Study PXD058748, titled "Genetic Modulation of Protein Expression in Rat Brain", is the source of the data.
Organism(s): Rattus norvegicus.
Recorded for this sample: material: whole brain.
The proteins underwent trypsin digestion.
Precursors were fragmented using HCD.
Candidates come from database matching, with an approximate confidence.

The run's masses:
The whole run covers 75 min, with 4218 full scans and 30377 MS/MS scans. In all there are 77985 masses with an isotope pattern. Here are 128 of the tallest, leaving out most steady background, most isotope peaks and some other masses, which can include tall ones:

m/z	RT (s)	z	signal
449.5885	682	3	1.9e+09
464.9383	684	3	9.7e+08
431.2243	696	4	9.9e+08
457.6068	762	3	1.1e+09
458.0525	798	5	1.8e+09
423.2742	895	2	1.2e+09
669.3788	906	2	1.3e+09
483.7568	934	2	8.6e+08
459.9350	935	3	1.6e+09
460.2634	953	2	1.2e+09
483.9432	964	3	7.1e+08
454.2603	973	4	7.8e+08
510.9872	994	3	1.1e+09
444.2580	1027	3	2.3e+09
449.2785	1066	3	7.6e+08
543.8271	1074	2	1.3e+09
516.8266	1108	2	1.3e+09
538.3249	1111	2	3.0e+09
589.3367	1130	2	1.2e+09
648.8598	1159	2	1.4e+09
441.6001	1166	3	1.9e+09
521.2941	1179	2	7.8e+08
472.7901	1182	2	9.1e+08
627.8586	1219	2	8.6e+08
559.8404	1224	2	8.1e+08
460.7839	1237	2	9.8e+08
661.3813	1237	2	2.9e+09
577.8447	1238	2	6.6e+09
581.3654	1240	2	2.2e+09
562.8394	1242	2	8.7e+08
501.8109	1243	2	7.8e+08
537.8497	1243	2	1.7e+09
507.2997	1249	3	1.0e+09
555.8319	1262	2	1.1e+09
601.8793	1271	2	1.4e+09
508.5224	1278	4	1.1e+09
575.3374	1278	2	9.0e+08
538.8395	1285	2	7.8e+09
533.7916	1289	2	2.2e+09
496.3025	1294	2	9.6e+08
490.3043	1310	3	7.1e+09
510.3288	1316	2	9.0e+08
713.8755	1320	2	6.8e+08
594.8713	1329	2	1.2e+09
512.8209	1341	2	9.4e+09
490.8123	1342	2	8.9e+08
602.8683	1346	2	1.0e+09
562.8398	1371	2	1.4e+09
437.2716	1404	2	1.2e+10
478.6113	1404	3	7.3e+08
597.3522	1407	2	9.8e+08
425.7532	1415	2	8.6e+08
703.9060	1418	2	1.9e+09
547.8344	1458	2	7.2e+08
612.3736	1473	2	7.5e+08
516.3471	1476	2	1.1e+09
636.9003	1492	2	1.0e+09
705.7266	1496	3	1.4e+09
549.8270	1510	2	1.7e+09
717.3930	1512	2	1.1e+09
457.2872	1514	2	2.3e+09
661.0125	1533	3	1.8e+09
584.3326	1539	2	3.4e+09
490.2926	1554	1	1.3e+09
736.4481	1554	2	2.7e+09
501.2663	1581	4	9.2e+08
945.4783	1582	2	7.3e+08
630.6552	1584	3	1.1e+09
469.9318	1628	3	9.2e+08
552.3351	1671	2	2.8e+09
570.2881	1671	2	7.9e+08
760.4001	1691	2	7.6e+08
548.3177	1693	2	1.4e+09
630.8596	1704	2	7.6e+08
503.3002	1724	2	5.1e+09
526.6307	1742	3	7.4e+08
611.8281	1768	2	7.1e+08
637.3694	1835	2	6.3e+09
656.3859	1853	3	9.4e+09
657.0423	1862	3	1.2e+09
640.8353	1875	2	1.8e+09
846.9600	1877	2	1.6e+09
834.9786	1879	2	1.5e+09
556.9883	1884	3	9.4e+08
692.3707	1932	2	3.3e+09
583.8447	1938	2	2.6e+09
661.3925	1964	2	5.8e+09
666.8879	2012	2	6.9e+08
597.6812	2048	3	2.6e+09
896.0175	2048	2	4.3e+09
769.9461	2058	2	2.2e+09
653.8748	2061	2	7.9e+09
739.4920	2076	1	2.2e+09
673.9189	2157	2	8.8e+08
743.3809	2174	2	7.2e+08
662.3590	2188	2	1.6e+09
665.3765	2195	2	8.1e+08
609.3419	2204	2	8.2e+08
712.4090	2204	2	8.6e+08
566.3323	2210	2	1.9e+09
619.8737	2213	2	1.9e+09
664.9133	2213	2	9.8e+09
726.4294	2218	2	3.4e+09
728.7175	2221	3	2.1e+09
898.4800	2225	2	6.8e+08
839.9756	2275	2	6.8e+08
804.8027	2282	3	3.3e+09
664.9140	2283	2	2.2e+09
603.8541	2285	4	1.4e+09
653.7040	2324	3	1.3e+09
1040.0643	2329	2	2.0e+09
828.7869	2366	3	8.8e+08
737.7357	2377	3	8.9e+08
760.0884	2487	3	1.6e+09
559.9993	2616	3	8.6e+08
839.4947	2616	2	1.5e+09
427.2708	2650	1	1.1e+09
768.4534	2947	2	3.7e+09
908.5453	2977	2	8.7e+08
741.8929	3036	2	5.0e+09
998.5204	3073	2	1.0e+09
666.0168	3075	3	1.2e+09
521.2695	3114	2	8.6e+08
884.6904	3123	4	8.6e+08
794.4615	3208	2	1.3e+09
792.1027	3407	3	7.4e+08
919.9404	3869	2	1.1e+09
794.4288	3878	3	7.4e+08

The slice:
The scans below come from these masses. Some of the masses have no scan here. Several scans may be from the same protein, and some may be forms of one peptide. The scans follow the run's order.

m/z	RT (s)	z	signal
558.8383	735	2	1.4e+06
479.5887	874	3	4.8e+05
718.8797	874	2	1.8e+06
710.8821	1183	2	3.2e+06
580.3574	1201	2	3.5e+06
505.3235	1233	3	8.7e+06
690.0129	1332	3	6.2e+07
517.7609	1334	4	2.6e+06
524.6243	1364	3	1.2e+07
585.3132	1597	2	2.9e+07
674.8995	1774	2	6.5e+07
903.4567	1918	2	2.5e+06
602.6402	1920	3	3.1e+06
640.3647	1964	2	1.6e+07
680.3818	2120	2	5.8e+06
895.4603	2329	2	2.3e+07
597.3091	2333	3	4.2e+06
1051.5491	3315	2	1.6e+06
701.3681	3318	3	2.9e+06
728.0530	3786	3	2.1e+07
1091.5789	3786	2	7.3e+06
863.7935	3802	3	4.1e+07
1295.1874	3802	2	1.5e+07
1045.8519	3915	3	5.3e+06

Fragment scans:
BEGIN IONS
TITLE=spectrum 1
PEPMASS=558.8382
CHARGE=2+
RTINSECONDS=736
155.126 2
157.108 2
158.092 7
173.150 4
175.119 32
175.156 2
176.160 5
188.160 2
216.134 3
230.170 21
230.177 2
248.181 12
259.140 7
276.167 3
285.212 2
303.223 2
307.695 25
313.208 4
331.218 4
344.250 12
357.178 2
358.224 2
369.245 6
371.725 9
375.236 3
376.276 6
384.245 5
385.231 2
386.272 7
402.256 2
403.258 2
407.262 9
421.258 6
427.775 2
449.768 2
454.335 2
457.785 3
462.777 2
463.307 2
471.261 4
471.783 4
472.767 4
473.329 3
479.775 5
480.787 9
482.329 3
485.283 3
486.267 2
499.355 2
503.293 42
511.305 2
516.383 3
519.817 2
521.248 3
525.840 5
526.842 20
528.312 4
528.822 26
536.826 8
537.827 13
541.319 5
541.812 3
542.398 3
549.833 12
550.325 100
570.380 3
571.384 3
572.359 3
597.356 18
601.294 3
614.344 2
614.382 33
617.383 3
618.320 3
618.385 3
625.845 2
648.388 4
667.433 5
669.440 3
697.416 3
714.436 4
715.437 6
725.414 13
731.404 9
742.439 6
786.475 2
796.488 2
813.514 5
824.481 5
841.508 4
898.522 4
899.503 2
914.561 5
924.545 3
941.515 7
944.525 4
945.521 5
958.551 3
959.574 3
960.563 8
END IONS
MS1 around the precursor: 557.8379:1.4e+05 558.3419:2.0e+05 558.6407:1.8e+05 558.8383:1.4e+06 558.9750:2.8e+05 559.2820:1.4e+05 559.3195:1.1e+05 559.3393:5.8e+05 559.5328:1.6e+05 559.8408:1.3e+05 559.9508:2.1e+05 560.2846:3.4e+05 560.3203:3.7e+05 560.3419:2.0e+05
Ion assignments: y1-H2O+ (157.108), y1-NH3+ (158.092), y1+ (175.119), intact tag (230.170), y2-NH3+ (259.140), y2+ (276.167), internal-LDQ (357.178), b4++ (371.725), y3+ (375.236), b1+ (386.272), b5++ (421.258), b6-H2O++ (462.777), b6++ (471.783), b2-NH3+ (482.329), y4-H2O+ (485.283), y4-NH3+ (486.267), b2+ (499.355), y4+ (503.293), prec-H2O++ (549.833), prec-NH3++ (550.325), b3-NH3+ (597.356), y5-NH3+ (601.294), b3+ (614.382), y5+ (618.320), b4-NH3+ (725.414), y6+ (731.404), b4+ (742.439), a5+ (813.514), b5-NH3+ (824.481), b5+ (841.508), b6-H2O+ (924.545)
Candidate: (tmt)-RLDQVTR
Chance of being right: 0.99

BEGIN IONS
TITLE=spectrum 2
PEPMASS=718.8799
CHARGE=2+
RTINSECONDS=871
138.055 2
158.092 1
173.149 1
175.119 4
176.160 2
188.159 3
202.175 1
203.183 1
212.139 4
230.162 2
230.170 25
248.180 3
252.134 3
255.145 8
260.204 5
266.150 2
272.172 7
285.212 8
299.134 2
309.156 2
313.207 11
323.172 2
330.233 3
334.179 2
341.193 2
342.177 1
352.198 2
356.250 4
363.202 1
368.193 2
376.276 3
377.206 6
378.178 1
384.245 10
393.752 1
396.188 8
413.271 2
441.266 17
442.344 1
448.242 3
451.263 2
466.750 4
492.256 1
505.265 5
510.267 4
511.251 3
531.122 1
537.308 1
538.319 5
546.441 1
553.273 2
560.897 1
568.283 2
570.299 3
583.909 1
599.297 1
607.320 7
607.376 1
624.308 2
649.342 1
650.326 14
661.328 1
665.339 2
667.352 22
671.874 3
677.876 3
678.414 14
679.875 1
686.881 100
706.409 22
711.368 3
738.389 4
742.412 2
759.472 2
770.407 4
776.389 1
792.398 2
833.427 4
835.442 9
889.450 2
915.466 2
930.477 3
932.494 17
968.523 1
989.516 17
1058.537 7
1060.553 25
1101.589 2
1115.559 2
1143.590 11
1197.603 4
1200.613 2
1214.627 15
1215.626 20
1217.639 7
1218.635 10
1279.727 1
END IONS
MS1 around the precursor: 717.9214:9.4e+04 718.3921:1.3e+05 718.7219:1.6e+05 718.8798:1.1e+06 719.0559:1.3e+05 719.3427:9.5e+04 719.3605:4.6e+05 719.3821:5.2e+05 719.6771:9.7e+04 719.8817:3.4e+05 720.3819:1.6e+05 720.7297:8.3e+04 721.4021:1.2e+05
Ion assignments: y1-NH3+ (158.092), y1+ (175.119), intact tag (230.170), internal-GPP (252.134), y2-NH3+ (255.145), internal-PPA (266.150), y2+ (272.172), internal-PGGS (299.134), internal-PPGG (309.156), internal-AGPP (323.172), y7++ (334.179), y3-H2O+ (341.193), y3-NH3+ (342.177), internal-PPAP (363.202), b1+ (377.206), b2-CH4SO+ (384.245), internal-PPGGS (396.188), b3-CH4SO+ (441.266), b2+ (448.242), y10++ (466.750), b3+ (505.265), b4-CH4SO+ (538.319), y6-NH3+ (553.273), y6+ (570.299), y7-H2O+ (649.342), y7-NH3+ (650.326), y7+ (667.352), prec-CH4SO++ (686.881), b6-CH4SO+ (706.409), y8+ (738.389), a6+ (742.412), b6+ (770.407), y9+ (835.442), y10-NH3+ (915.466), y10+ (932.494), y11+ (989.516), y12+ (1060.553), b11-CH4SO+ (1101.589)
Candidate: (tmt)-M(ox)AGPPAPPGGSPR
Chance of being right: 0.99

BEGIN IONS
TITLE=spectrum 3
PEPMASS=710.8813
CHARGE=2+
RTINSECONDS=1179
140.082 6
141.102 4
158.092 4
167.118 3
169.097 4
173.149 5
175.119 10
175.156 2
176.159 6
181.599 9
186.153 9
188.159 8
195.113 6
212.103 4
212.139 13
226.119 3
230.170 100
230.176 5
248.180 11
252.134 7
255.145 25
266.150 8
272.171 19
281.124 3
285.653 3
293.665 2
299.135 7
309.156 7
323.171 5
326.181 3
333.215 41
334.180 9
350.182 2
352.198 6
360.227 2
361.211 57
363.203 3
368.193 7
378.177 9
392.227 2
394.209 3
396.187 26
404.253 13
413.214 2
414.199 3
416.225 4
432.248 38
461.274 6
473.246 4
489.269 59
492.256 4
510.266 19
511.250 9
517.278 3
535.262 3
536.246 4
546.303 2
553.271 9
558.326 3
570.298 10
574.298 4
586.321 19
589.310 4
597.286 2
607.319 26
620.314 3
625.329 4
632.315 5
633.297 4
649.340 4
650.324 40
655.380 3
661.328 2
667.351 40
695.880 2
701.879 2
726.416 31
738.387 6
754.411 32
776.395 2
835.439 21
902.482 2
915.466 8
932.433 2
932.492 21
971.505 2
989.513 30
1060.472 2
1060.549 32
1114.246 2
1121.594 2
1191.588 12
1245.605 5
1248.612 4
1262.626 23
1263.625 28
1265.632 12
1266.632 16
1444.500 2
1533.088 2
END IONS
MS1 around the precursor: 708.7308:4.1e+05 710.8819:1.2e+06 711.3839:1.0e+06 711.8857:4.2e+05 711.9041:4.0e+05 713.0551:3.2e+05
Relative to scan 2, the neutral mass is about 16.00 Da lighter. The peaks in common include scan 2's y6+, y7+, y7++, y8+, y9+, y10+, y11+ and y12+. Moved by the same mass: that scan's b1+ to 361.211, b2+ to 432.248, b3+ to 489.269, b6+ to 754.411.
Ion assignments: internal-PA-CO (141.102), y1-NH3+ (158.092), internal-PP-CO (167.118), internal-PA (169.097), y1+ (175.119), internal-PP (195.113), internal-PGG (212.103), internal-AGP (226.119), intact tag (230.170), internal-GPP (252.134), y2-NH3+ (255.145), internal-PPA (266.150), y2+ (272.171), y6++ (285.653), internal-PGGS (299.135), internal-PPGG (309.156), internal-AGPP (323.171), a1+ (333.215), y7++ (334.180), b1+ (361.211), internal-PPAP (363.203), internal-PPGGS (396.187), a2+ (404.253), y4+ (416.225), b2+ (432.248), a3+ (461.274), y5+ (473.246), b3+ (489.269), internal-PPAPPG (517.278), y6-NH3+ (553.271), a4+ (558.326), y6+ (570.298), b4+ (586.321), y7-H2O+ (649.340), y7-NH3+ (650.324), y7+ (667.351), prec-H2O++ (701.879), a6+ (726.416), y8+ (738.387), b6+ (754.411), y9+ (835.439), y10-NH3+ (915.466), y10+ (932.492), y11-H2O+ (971.505), y11+ (989.513), y12+ (1060.549)
Candidate: (tmt)-MAGPPAPPGGSPR
Chance of being right: 0.99

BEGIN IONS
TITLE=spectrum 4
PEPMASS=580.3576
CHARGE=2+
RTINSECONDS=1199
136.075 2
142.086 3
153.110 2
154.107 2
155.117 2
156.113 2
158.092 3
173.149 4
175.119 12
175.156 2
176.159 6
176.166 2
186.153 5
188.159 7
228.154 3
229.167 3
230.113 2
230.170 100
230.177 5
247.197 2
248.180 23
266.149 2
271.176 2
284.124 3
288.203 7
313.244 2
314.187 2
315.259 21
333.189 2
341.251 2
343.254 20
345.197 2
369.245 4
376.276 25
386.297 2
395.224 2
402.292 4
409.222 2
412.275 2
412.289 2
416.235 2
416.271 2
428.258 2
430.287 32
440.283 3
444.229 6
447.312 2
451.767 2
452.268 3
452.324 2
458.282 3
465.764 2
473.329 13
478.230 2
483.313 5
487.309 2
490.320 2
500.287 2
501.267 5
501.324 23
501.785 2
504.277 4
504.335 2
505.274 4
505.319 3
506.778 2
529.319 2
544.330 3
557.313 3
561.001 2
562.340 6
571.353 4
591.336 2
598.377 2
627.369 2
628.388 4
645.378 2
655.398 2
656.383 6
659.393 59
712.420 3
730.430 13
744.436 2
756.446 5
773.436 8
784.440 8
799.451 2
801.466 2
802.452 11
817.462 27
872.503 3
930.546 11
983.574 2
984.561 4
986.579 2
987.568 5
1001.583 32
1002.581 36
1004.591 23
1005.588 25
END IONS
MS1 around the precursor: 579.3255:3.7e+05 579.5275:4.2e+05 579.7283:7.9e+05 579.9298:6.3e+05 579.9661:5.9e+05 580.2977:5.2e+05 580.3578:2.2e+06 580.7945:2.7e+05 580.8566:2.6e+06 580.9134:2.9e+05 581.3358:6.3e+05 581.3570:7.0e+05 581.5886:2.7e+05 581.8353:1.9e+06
Ion assignments: intact tag (230.170), internal-PGE (284.124), a1+ (315.259), b1+ (343.254), y1+ (376.276), a2+ (402.292), b2-H2O+ (412.275), b2+ (430.287), a3+ (473.329), b3-H2O+ (483.313), y2-H2O+ (487.309), b3+ (501.324), y2+ (505.319), y3-H2O+ (544.330), y3+ (562.340), prec-H2O++ (571.353), b4+ (598.377), b5+ (655.398), y4+ (659.393), y5-H2O+ (712.420), y5+ (730.430), a6+ (756.446), b6+ (784.440), y6-H2O+ (799.451), y6+ (817.462)
Candidate: (tmt)-ISAPGEK(tmt)
Chance of being right: 0.50

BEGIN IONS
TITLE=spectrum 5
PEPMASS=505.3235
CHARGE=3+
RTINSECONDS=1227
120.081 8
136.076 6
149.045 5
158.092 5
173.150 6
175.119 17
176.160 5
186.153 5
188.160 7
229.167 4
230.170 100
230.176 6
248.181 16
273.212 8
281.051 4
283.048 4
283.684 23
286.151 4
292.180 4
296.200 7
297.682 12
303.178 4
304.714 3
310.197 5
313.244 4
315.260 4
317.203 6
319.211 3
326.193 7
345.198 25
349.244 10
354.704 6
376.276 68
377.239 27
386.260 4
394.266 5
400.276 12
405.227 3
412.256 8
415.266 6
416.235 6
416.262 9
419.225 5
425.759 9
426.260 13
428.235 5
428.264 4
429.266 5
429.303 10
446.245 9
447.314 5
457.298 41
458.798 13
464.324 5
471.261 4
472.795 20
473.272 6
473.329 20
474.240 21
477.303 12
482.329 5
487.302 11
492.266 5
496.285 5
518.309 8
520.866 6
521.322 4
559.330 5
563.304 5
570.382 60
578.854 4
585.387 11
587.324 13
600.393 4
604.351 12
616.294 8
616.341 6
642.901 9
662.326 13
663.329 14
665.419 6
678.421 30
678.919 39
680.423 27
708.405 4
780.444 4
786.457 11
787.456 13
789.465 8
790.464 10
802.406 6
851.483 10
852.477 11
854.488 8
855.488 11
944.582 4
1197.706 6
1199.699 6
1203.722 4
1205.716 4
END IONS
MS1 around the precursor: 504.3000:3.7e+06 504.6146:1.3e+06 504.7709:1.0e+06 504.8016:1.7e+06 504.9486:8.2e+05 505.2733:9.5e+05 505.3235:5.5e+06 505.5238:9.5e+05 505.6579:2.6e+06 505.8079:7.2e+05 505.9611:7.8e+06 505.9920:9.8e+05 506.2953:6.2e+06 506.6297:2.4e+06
Ion assignments: intact tag (230.170), a1+ (317.203), b1+ (345.198), y1+ (376.276), a2+ (446.245), y4++ (464.324), b4++ (472.795), y2+ (473.329), b2+ (474.240), y5++ (520.866), b5++ (521.322), a3+ (559.330), y3+ (570.382), y6++ (585.387), b3+ (587.324), internal-ELK(tmt) (600.393), b4+ (944.582)
Candidate: (tmt)-DELK(tmt)PPK(tmt)
Chance of being right: 0.99

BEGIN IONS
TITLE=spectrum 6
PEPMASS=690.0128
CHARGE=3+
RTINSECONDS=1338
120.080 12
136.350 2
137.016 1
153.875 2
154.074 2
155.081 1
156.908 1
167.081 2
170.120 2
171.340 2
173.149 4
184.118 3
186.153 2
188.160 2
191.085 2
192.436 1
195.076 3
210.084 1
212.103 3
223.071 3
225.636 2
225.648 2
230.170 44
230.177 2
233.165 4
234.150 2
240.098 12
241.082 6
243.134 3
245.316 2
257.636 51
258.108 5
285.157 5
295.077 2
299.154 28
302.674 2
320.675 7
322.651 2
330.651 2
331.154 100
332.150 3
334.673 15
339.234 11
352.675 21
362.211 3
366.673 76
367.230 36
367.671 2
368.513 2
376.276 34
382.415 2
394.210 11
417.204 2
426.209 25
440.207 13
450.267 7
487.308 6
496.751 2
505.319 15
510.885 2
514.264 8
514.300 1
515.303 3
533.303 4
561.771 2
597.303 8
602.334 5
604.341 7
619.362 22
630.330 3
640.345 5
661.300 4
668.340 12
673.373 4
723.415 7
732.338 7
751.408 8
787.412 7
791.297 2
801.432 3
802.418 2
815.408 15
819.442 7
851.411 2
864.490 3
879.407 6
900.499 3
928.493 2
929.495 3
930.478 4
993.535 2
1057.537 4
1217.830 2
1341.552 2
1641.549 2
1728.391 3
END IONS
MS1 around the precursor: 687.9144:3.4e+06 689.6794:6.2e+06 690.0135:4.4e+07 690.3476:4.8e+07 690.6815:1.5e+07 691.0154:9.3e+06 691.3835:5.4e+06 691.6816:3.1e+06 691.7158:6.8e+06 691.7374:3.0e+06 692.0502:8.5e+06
Ion assignments: F immonium (120.080), b1++ (184.118), intact tag (230.170), internal-EQ-H2O (240.098), internal-IE (243.134), b2++ (257.636), internal-EQ (258.108), internal-M(ox)M(ox) (295.077), b3++ (331.154), a1+ (339.234), b4++ (366.673), b1+ (367.230), y1+ (376.276), b5++ (440.207), b2-CH4SO+ (450.267), y2-H2O+ (487.308), b6++ (496.751), y2+ (505.319), b2+ (514.264), b3-CH4SO+ (597.303), y3-NH3+ (602.334), y3+ (619.362), b3+ (661.300), b4-CH4SO+ (668.340), y4-NH3+ (673.373), b4+ (732.338), y5-H2O+ (801.432), y5-NH3+ (802.418), b5-CH4SO+ (815.408), y5+ (819.442), y12++ (851.411), b5+ (879.407), b6-CH4SO+ (928.493), y6-H2O+ (929.495), y6-NH3+ (930.478), b7-CH4SO+ (1057.537)
Candidate: (tmt)-HM(ox)M(ox)AFIEQEANEK(tmt)
Chance of being right: 0.99

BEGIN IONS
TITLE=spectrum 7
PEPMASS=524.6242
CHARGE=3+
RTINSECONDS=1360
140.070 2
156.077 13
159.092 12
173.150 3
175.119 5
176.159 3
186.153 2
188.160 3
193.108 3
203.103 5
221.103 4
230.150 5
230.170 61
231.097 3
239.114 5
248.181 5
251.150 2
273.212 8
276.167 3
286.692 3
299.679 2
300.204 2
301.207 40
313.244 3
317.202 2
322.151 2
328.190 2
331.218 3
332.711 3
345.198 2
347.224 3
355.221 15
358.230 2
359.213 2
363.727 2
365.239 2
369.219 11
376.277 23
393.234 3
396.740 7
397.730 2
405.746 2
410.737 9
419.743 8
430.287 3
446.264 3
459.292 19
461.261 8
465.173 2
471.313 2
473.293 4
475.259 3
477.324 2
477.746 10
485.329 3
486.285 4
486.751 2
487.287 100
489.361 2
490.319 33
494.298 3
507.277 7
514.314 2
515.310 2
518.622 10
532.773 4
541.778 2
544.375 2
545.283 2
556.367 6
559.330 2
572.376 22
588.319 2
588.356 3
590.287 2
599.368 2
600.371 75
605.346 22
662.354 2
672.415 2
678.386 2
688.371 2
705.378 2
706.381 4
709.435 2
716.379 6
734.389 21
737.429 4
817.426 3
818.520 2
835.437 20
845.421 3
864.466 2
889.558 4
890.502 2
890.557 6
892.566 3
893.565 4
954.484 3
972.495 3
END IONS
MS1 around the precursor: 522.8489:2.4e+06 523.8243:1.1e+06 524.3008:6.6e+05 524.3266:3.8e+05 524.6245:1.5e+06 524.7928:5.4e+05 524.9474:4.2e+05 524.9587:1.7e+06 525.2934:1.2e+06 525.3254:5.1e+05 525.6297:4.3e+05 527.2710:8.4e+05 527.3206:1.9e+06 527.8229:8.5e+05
Ion assignments: W immonium (159.092), internal-TE-CO (203.103), internal-HT-H2O (221.103), intact tag (230.170), internal-TE (231.097), internal-HT (239.114), internal-IH (251.150), a1+ (273.212), b1+ (301.207), b4++ (369.219), y1+ (376.277), b5-H2O++ (410.737), b5++ (419.743), a2+ (459.292), y2-NH3+ (473.293), b6-H2O++ (475.259), y6-H2O++ (477.746), y6++ (486.751), b2+ (487.287), y2+ (490.319), prec-H2O+++ (518.622), b7-H2O++ (532.773), b7++ (541.778), a3+ (572.376), y3-NH3+ (588.319), b8-NH3++ (590.287), b3+ (600.371), y3+ (605.346), a4+ (709.435), y4-H2O+ (716.379), y4+ (734.389), b4+ (737.429), y5-H2O+ (817.426), y5+ (835.437), y6-H2O+ (954.484), y6+ (972.495)
Candidate: (tmt)-AWIHTEDNK(tmt)
Chance of being right: 0.99

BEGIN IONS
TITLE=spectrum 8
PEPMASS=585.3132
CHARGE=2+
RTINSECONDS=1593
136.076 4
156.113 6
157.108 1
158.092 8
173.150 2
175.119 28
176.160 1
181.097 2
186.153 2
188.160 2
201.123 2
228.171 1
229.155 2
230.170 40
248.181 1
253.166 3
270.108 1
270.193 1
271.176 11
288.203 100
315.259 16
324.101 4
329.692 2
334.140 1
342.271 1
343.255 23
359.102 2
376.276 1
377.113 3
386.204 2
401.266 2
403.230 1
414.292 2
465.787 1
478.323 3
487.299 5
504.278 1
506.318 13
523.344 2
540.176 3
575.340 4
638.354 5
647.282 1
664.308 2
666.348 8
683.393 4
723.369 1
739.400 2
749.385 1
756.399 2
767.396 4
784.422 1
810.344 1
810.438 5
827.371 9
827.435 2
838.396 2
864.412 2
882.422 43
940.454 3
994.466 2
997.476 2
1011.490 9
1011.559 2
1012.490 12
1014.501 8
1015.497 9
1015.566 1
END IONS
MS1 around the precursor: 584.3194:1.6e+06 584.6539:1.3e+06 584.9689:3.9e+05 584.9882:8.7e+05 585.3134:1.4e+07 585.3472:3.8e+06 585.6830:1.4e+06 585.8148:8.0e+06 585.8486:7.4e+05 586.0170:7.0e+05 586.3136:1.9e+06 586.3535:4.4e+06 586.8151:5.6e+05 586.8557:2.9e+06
Ion assignments: Y immonium (136.076), y1-H2O+ (157.108), y1-NH3+ (158.092), y1+ (175.119), intact tag (230.170), y2-H2O+ (270.193), y2-NH3+ (271.176), y2+ (288.203), a1+ (315.259), internal-YC(cam) (324.101), b1+ (343.255), internal-C(cam)TD-H2O (359.102), internal-C(cam)TD (377.113), y3-NH3+ (386.204), y3+ (403.230), a2+ (478.323), y4+ (504.278), b2+ (506.318), internal-YC(cam)TD (540.176), a3+ (638.354), y5-NH3+ (647.282), y5+ (664.308), b3+ (666.348), a4+ (739.400), b4-H2O+ (749.385), b4+ (767.396), y6-NH3+ (810.344), y6+ (827.371), b5-H2O+ (864.412), b5+ (882.422)
Candidate: (tmt)-IYC(cam)TDLR
Chance of being right: 0.99

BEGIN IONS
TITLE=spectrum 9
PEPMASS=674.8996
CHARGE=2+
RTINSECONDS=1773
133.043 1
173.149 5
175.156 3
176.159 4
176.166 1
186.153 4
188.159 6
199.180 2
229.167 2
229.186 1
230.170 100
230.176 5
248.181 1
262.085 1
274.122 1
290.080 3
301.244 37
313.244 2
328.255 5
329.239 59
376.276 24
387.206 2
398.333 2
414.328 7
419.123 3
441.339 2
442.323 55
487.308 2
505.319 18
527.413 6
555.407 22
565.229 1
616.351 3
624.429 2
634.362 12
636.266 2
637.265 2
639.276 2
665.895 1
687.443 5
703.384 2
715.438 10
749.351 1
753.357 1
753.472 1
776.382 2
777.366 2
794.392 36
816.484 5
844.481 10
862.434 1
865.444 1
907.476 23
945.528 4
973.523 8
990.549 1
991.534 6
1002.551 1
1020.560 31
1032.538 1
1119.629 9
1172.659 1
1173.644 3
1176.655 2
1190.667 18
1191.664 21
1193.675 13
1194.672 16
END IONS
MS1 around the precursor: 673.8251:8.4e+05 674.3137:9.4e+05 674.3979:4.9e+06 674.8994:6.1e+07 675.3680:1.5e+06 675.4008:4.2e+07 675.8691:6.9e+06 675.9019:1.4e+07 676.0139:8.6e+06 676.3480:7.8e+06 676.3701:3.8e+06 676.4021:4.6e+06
Ion assignments: C(cam) immonium (133.043), intact tag (230.170), internal-C(cam)E-CO (262.085), internal-IC(cam) (274.122), internal-C(cam)E (290.080), a1+ (301.244), b1+ (329.239), y1+ (376.276), internal-LIC(cam) (387.206), a2+ (414.328), internal-C(cam)EE (419.123), b2+ (442.323), y2-H2O+ (487.308), y2+ (505.319), a3+ (527.413), b3+ (555.407), y3-H2O+ (616.351), y3+ (634.362), prec-H2O++ (665.895), a4+ (687.443), b4+ (715.438), y4-H2O+ (776.382), y4-NH3+ (777.366), y4+ (794.392), a5+ (816.484), b5+ (844.481), y5+ (907.476), a6+ (945.528), b6+ (973.523), y6-H2O+ (1002.551), y6+ (1020.560)
Candidate: (tmt)-VLIC(cam)EEK(tmt)
Chance of being right: 0.99

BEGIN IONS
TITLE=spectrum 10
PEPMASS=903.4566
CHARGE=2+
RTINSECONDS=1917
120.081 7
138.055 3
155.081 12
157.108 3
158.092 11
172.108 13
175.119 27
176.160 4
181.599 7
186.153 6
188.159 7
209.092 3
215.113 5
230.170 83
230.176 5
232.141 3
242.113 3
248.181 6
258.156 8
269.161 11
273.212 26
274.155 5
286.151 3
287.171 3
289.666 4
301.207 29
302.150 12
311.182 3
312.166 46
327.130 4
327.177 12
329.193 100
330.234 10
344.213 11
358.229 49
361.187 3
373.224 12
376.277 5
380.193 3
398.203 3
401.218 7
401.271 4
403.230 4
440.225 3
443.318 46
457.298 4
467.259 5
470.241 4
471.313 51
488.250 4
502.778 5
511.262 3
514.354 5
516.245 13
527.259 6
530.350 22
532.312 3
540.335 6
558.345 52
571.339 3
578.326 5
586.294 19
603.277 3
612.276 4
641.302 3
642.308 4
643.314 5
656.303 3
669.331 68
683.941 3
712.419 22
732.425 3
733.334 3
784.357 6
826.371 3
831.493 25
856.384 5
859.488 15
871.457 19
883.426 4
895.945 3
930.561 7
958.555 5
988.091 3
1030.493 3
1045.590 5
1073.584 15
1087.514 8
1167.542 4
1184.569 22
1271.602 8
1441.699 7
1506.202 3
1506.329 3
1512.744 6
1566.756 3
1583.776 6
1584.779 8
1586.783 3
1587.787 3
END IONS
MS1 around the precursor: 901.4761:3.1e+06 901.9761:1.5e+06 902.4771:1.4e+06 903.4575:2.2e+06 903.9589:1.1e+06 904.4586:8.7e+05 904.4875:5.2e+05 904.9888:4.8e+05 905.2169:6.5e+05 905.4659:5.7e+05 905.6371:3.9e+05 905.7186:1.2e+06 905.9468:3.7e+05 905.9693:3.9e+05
Ion assignments: F immonium (120.081), internal-PG (155.081), y1-H2O+ (157.108), y1-NH3+ (158.092), y1+ (175.119), y2-NH3+ (215.113), intact tag (230.170), y2+ (232.141), internal-SPG (242.113), a1+ (273.212), b1+ (301.207), internal-PGF (302.150), y3-H2O+ (311.182), y3-NH3+ (312.166), y3+ (329.193), a2+ (330.234), b2+ (358.229), internal-PGFV (401.218), y4-H2O+ (440.225), a3+ (443.318), b3+ (471.313), y5-H2O+ (511.262), internal-PGFVD (516.245), a4+ (530.350), b4-H2O+ (540.335), b4+ (558.345), y6+ (586.294), y7-CH4SO+ (669.331), b6+ (712.419), y7+ (733.334), y8-CH4SO+ (784.357), a7+ (831.493), b7+ (859.488), prec-CH4SO++ (871.457), y9-CH4SO+ (883.426), a8+ (930.561), b8+ (958.555), y10-CH4SO+ (1030.493), a9+ (1045.590), b9+ (1073.584), y11-CH4SO+ (1087.514), y12-CH4SO+ (1184.569), y13-CH4SO+ (1271.602), y15-CH4SO+ (1441.699)
Candidate: (tmt)-AGLSPGFVDM(ox)GAEPGR
Chance of being right: 0.99

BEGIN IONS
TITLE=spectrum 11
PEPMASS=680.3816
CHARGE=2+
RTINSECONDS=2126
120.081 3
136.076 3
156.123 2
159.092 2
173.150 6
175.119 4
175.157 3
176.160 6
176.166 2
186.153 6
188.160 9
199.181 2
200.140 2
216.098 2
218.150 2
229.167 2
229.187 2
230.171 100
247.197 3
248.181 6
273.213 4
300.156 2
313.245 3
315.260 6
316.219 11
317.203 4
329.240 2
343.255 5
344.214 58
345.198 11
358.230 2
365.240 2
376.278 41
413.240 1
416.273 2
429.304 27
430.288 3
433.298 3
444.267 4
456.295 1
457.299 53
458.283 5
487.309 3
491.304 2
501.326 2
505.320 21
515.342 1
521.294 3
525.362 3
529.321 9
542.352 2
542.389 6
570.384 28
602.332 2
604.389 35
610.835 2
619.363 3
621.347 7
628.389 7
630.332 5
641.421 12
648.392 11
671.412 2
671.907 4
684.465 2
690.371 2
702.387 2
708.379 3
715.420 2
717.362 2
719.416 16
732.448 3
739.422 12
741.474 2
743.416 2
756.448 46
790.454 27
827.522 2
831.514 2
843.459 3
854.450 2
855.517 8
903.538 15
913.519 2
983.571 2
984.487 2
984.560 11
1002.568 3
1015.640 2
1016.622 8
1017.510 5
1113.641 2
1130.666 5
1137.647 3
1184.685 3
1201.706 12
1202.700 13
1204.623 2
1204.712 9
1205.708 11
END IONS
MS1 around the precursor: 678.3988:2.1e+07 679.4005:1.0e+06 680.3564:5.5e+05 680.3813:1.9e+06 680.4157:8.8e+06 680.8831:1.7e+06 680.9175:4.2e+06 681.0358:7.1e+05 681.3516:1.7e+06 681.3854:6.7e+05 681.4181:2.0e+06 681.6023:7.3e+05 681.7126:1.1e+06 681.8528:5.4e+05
Ion assignments: F immonium (120.081), Y immonium (136.076), intact tag (230.171), a1+ (315.260), b1+ (343.255), y1+ (376.278), y2-H2O+ (487.309), y2+ (505.320), b3+ (621.347), b4-H2O+ (690.371), b4+ (708.379), y4+ (739.422), y5+ (854.450), b6+ (984.487), y6+ (1017.510)
Candidate: (tmt)-IYDSFEK(tmt)
Chance of being right: 0.90

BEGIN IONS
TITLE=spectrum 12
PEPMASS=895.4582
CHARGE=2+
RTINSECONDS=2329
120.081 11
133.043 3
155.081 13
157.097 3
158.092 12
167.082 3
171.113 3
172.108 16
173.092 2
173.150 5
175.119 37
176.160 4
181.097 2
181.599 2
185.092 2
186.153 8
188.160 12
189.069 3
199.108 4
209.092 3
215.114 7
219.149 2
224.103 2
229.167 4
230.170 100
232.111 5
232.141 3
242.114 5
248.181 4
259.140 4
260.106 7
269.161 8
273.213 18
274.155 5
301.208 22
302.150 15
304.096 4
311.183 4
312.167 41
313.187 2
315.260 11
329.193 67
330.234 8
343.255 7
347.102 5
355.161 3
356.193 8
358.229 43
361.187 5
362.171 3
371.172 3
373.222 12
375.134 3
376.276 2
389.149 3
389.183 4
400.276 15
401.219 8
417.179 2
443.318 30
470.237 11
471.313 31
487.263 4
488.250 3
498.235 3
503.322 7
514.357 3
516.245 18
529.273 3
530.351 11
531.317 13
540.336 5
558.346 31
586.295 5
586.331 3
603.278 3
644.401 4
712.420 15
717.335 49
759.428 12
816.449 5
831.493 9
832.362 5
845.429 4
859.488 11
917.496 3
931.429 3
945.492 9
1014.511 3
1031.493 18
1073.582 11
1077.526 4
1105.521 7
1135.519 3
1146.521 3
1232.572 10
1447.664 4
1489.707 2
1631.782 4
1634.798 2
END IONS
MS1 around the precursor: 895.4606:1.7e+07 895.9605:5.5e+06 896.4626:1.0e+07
Relative to scan 10, this peptide measures about 16.00 Da lighter. Shared peaks include scan 10's b4+, b6+, b7+, b9+, y1+, y2+, y3+ and y6+. Shifted by that mass: that scan's y7+ to 717.335.
Ion assignments: F immonium (120.081), internal-PG (155.081), internal-SP-CO (157.097), y1-NH3+ (158.092), internal-SP-H2O (167.082), internal-GL (171.113), y1+ (175.119), internal-SP (185.092), internal-MG (189.069), y2-NH3+ (215.114), internal-SPG-H2O (224.103), intact tag (230.170), y2+ (232.141), internal-SPG (242.114), internal-MGA (260.106), a1+ (273.213), b1+ (301.208), internal-PGF (302.150), internal-DMG (304.096), y3-H2O+ (311.183), y3-NH3+ (312.167), y3+ (329.193), a2+ (330.234), internal-GAEP (355.161), b2+ (358.229), internal-FVD (362.171), internal-DMGA (375.134), internal-MGAE (389.149), internal-SPGF (389.183), internal-PGFV (401.219), a3+ (443.318), b3+ (471.313), internal-PGFVD (516.245), y5+ (529.273), a4+ (530.351), b4-H2O+ (540.336), b4+ (558.346), y6+ (586.295), b6+ (712.420), y7+ (717.335), a7+ (831.493), y8+ (832.362), b7+ (859.488), y9+ (931.429), b9+ (1073.582), y11+ (1135.519), y12+ (1232.572), y15+ (1489.707)
Candidate: (tmt)-AGLSPGFVDMGAEPGR
Chance of being right: 0.99

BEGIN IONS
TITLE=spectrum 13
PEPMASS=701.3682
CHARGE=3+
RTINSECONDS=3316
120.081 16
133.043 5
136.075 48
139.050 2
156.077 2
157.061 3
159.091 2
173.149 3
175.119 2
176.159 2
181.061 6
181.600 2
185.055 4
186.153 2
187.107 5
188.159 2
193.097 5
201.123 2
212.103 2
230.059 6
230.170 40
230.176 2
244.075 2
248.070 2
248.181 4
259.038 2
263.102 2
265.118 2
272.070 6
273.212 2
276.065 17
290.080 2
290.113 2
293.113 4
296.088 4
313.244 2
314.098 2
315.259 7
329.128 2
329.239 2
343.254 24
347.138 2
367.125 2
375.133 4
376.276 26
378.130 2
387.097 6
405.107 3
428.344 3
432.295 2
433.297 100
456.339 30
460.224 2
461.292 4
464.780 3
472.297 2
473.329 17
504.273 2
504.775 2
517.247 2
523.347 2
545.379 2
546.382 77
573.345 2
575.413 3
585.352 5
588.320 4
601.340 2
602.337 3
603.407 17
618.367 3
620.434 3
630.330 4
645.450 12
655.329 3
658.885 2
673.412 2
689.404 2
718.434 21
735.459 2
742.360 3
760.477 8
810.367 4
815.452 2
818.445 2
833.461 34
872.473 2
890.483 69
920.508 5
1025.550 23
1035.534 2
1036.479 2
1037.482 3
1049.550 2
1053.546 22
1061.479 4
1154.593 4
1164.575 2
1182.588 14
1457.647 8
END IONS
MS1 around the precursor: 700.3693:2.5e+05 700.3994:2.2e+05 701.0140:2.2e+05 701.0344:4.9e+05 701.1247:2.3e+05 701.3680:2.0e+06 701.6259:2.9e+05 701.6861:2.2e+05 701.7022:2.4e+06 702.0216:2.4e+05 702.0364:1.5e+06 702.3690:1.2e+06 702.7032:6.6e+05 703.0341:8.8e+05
Ion assignments: F immonium (120.081), C(cam) immonium (133.043), Y immonium (136.075), intact tag (230.170), internal-C(cam)D-CO (248.070), internal-FD (263.102), internal-YE-CO (265.118), internal-EC(cam)-H2O (272.070), internal-C(cam)D (276.065), internal-EC(cam) (290.080), internal-YE (293.113), a1+ (315.259), b1+ (343.254), internal-C(cam)DV (375.133), y1+ (376.276), internal-FDD (378.130), internal-EC(cam)D-H2O (387.097), internal-EC(cam)D (405.107), a2+ (428.344), y2+ (433.297), b2+ (456.339), y3+ (546.382), a3+ (575.413), b3+ (603.407), y4+ (645.450), b4+ (718.434), y5+ (760.477), b5-H2O+ (815.452), b5+ (833.461), b6-H2O+ (872.473), b6+ (890.483), y6+ (920.508), a7+ (1025.550), b7-H2O+ (1035.534), y7+ (1049.550), b7+ (1053.546), a8+ (1154.593), b8-H2O+ (1164.575), b8+ (1182.588), b10+ (1457.647)
Candidate: (tmt)-LLFDDGYEC(cam)DVLGK(tmt)
Chance of being right: 0.99

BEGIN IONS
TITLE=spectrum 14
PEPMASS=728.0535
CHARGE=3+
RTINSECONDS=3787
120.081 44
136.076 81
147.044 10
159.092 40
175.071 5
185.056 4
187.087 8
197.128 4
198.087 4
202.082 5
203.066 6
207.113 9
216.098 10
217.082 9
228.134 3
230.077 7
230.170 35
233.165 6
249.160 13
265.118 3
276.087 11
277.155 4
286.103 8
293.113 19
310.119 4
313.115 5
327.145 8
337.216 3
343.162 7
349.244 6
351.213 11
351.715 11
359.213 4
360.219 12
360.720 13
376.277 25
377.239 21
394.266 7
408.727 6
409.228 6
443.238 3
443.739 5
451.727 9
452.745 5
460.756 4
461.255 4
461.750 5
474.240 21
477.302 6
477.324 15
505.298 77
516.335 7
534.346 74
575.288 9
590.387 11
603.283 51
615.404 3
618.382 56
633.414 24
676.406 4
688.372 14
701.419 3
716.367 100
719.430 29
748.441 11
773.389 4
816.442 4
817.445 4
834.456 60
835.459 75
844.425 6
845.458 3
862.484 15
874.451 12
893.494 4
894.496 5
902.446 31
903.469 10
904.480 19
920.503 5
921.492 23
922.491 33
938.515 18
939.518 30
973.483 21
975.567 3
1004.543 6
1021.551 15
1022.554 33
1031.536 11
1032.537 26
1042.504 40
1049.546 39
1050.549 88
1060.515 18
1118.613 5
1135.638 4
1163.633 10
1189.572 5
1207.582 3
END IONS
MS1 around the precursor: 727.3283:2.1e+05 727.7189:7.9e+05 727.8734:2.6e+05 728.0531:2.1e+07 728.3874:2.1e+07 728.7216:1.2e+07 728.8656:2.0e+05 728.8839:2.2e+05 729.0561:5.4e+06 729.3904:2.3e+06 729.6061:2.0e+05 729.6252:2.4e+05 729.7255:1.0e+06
Ion assignments: F immonium (120.081), W immonium (159.092), intact tag (230.170), internal-LND (343.162), b1+ (359.213), y1+ (376.277), b2+ (474.240), y2+ (477.324), y3-H2O+ (516.335), y3+ (534.346), a3+ (575.288), b3+ (603.283), y4-H2O+ (615.404), y4+ (633.414), a4+ (688.372), b4+ (716.367), y5+ (748.441), y6-NH3+ (845.458), y6+ (862.484), a5+ (874.451), b5+ (902.446), y14-H2O++ (903.469), b6+ (973.483), y7+ (975.567), b7-H2O+ (1042.504), b7+ (1060.515), b8-H2O+ (1189.572), b8+ (1207.582)
Candidate: (tmt)-EDELWASFLNDVGTK(tmt)
Chance of being right: 0.99

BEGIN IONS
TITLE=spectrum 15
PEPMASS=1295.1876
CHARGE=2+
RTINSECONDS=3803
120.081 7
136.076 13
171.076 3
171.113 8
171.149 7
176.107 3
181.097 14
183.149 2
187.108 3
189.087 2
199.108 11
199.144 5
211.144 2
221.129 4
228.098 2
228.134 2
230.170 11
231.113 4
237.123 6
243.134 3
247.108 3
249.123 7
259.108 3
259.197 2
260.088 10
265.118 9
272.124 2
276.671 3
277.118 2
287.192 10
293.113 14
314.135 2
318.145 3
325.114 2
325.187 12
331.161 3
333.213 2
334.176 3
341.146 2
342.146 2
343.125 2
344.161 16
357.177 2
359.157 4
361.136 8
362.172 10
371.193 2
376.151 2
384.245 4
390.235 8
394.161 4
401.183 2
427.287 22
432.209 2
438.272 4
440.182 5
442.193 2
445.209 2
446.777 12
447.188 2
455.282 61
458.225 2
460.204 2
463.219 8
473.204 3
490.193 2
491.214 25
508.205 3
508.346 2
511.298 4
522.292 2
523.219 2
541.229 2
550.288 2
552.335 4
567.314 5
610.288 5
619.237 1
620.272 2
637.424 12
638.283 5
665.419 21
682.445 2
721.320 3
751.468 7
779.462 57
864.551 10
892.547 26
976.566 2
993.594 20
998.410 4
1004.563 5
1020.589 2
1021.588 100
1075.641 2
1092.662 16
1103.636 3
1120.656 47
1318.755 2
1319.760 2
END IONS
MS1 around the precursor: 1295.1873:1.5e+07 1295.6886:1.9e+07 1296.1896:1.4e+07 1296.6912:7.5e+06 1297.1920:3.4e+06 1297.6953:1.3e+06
Ion assignments: F immonium (120.081), Y immonium (136.076), internal-TS-H2O (171.076), internal-PT-CO (171.113), internal-VV-CO (171.149), internal-PT-H2O (181.097), internal-PL-CO (183.149), internal-TS (189.087), internal-PT (199.108), internal-VV (199.144), internal-PL (211.144), internal-FT-CO (221.129), internal-LN (228.134), intact tag (230.170), internal-FT-H2O (231.113), internal-TY-CO (237.123), internal-LE (243.134), internal-TY-H2O (247.108), internal-FT (249.123), internal-EF-H2O (259.108), a1+ (259.197), internal-SGD (260.088), internal-TY (265.118), internal-GDV (272.124), internal-EF (277.118), b1+ (287.192), internal-YE (293.113), internal-PLN (325.187), internal-PTY-H2O (344.161), internal-NLE (357.177), internal-SGDV (359.157), internal-TSGD (361.136), internal-PTY (362.172), internal-GDVV (371.193), internal-TYE-H2O (376.151), b2+ (384.245), internal-TYE (394.161), a3+ (427.287), internal-PLNL (438.272), internal-YEF (440.182), b3+ (455.282), internal-PTYE (491.214), internal-TYEF (541.229), b4+ (552.335), internal-PLNLE (567.314), a5+ (637.424), internal-PTYEF (638.283), b5+ (665.419), a6+ (751.468), b6+ (779.462), a7+ (864.551), b7+ (892.547), a8+ (993.594), b8-NH3+ (1004.563), b8+ (1021.588), a9+ (1092.662), b9-NH3+ (1103.636), b9+ (1120.656), b11+ (1318.755), b11+ isotope (1319.760)
Candidate: (tmt)-GPAPLNLEVPTYEFTSGDVVVVG
Chance of being right: 0.90

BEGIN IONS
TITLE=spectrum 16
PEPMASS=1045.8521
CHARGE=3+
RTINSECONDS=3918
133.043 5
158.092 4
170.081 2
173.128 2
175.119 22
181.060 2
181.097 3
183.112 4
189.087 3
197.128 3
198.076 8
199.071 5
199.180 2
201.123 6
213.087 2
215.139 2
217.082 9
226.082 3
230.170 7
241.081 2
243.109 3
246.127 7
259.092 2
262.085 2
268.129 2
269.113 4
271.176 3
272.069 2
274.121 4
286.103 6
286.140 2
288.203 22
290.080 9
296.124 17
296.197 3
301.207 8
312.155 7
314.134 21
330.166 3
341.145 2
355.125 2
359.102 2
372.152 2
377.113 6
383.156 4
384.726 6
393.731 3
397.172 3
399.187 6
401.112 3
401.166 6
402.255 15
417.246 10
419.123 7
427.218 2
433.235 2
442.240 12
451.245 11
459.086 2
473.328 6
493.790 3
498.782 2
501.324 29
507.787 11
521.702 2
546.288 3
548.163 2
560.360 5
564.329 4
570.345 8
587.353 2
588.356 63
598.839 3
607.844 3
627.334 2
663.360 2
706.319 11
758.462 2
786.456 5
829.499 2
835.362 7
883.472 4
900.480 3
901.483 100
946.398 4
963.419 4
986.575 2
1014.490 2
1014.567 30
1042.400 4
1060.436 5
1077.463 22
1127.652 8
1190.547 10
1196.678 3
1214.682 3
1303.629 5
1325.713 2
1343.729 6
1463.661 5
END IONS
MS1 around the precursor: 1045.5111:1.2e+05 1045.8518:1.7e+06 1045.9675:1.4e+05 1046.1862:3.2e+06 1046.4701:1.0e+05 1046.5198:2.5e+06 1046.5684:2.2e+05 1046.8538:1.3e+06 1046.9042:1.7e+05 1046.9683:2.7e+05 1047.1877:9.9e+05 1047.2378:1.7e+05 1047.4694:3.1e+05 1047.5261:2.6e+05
Ion assignments: C(cam) immonium (133.043), y1-NH3+ (158.092), internal-TV-CO (173.128), y1+ (175.119), internal-TV-H2O (183.112), internal-TD-CO (189.087), internal-TD-H2O (199.071), internal-TV (201.123), internal-TD (217.082), intact tag (230.170), internal-EE-H2O (241.081), internal-NQ (243.109), internal-C(cam)L-CO (246.127), internal-EE (259.092), internal-EC(cam)-CO (262.085), internal-SPT-H2O (268.129), y2-NH3+ (271.176), internal-EC(cam)-H2O (272.069), internal-C(cam)L (274.121), internal-SPT (286.140), y2+ (288.203), internal-EC(cam) (290.080), internal-PTD-H2O (296.124), b1+ (301.207), internal-TDI-H2O (312.155), internal-PTD (314.134), internal-TDI (330.166), internal-SEC(cam)-H2O (359.102), internal-NQE (372.152), internal-SEC(cam) (377.113), internal-EC(cam)E-H2O (401.112), internal-SPTD (401.166), b2+ (402.255), y3+ (417.246), internal-EC(cam)E (419.123), internal-PTDI (427.218), a3+ (473.328), b3+ (501.324), y4+ (546.288), internal-EC(cam)EE (548.163), a4+ (560.360), b4-H2O+ (570.345), b4+ (588.356), internal-PTDILS (627.334), y5+ (706.319), a6+ (758.462), b6+ (786.456), y6+ (835.362), b7-H2O+ (883.472), b7+ (901.483), y7-NH3+ (946.398), y7+ (963.419), a8+ (986.575), b8+ (1014.567), y8-NH3+ (1060.436), y8+ (1077.463), b9+ (1127.652), y9+ (1190.547), b10-H2O+ (1196.678), b10+ (1214.682), y10+ (1303.629), b11-H2O+ (1325.713), b11+ (1343.729), y11+ (1463.661)
Candidate: (tmt)-ATVSPTDILSEISEC(cam)LINQEC(cam)EEIR
Chance of being right: 0.99

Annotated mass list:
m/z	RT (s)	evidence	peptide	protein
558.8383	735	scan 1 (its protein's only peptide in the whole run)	(tmt)-RLDQVTR	Ccdc91 (rests on one peptide)
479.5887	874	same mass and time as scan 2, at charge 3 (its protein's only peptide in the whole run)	(tmt)-M(ox)AGPPAPPGGSPR	Cacna1a (rests on one peptide)
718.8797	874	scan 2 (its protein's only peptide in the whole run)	(tmt)-M(ox)AGPPAPPGGSPR	Cacna1a (rests on one peptide)
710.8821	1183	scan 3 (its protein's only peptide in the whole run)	(tmt)-MAGPPAPPGGSPR	Cacna1a (rests on one peptide)
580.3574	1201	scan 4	(tmt)-ISAPGEK(tmt) (only a guess)	-
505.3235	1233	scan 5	(tmt)-DELK(tmt)PPK(tmt)	Nfyc
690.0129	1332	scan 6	(tmt)-HM(ox)M(ox)AFIEQEANEK(tmt)	Atp6v1e1
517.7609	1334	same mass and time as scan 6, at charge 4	(tmt)-HM(ox)M(ox)AFIEQEANEK(tmt)	Atp6v1e1
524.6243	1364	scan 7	(tmt)-AWIHTEDNK(tmt)	Nfyc
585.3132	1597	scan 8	(tmt)-IYC(cam)TDLR	Wdr48
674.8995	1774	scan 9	(tmt)-VLIC(cam)EEK(tmt)	Wdr48
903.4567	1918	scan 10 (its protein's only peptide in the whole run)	(tmt)-AGLSPGFVDM(ox)GAEPGR	Lpcat4 (rests on one peptide)
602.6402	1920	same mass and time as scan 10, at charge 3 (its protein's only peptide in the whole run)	(tmt)-AGLSPGFVDM(ox)GAEPGR	Lpcat4 (rests on one peptide)
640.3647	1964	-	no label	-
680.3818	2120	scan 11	(tmt)-IYDSFEK(tmt)	Rig1
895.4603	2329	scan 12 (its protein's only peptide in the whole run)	(tmt)-AGLSPGFVDMGAEPGR	Lpcat4 (rests on one peptide)
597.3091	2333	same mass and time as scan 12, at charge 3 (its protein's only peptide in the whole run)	(tmt)-AGLSPGFVDMGAEPGR	Lpcat4 (rests on one peptide)
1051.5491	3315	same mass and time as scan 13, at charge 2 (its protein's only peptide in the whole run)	(tmt)-LLFDDGYEC(cam)DVLGK(tmt)	Tp53bp1 (rests on one peptide)
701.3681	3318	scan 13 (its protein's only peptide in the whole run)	(tmt)-LLFDDGYEC(cam)DVLGK(tmt)	Tp53bp1 (rests on one peptide)
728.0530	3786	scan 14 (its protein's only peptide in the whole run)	(tmt)-EDELWASFLNDVGTK(tmt)	Cfdp1 (rests on one peptide)
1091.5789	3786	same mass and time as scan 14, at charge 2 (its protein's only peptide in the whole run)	(tmt)-EDELWASFLNDVGTK(tmt)	Cfdp1 (rests on one peptide)
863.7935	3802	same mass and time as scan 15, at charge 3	(tmt)-GPAPLNLEVPTYEFTSGDVVVVG	Uqcrfs1
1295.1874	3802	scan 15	(tmt)-GPAPLNLEVPTYEFTSGDVVVVG	Uqcrfs1
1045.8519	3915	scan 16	(tmt)-ATVSPTDILSEISEC(cam)LINQEC(cam)EEIR	Rig1

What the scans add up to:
- Scans 5 and 7: 2 peptides of Nuclear transcription factor Y subunit gamma (Nfyc, Q62725). These scans cover residues 84-92 and 121-127 of its 335 residues.
- Scans 8 and 9: 2 peptides of WD repeat-containing protein 48 (Wdr48, A6I3Y0). These scans cover residues 276-282 and 288-294 of its 712 residues.
- Scans 11 and 16: 2 peptides of RNA helicase (Rig1, A0A8I6GKW7). These scans cover residues 116-140 and 853-859 of its 926 residues.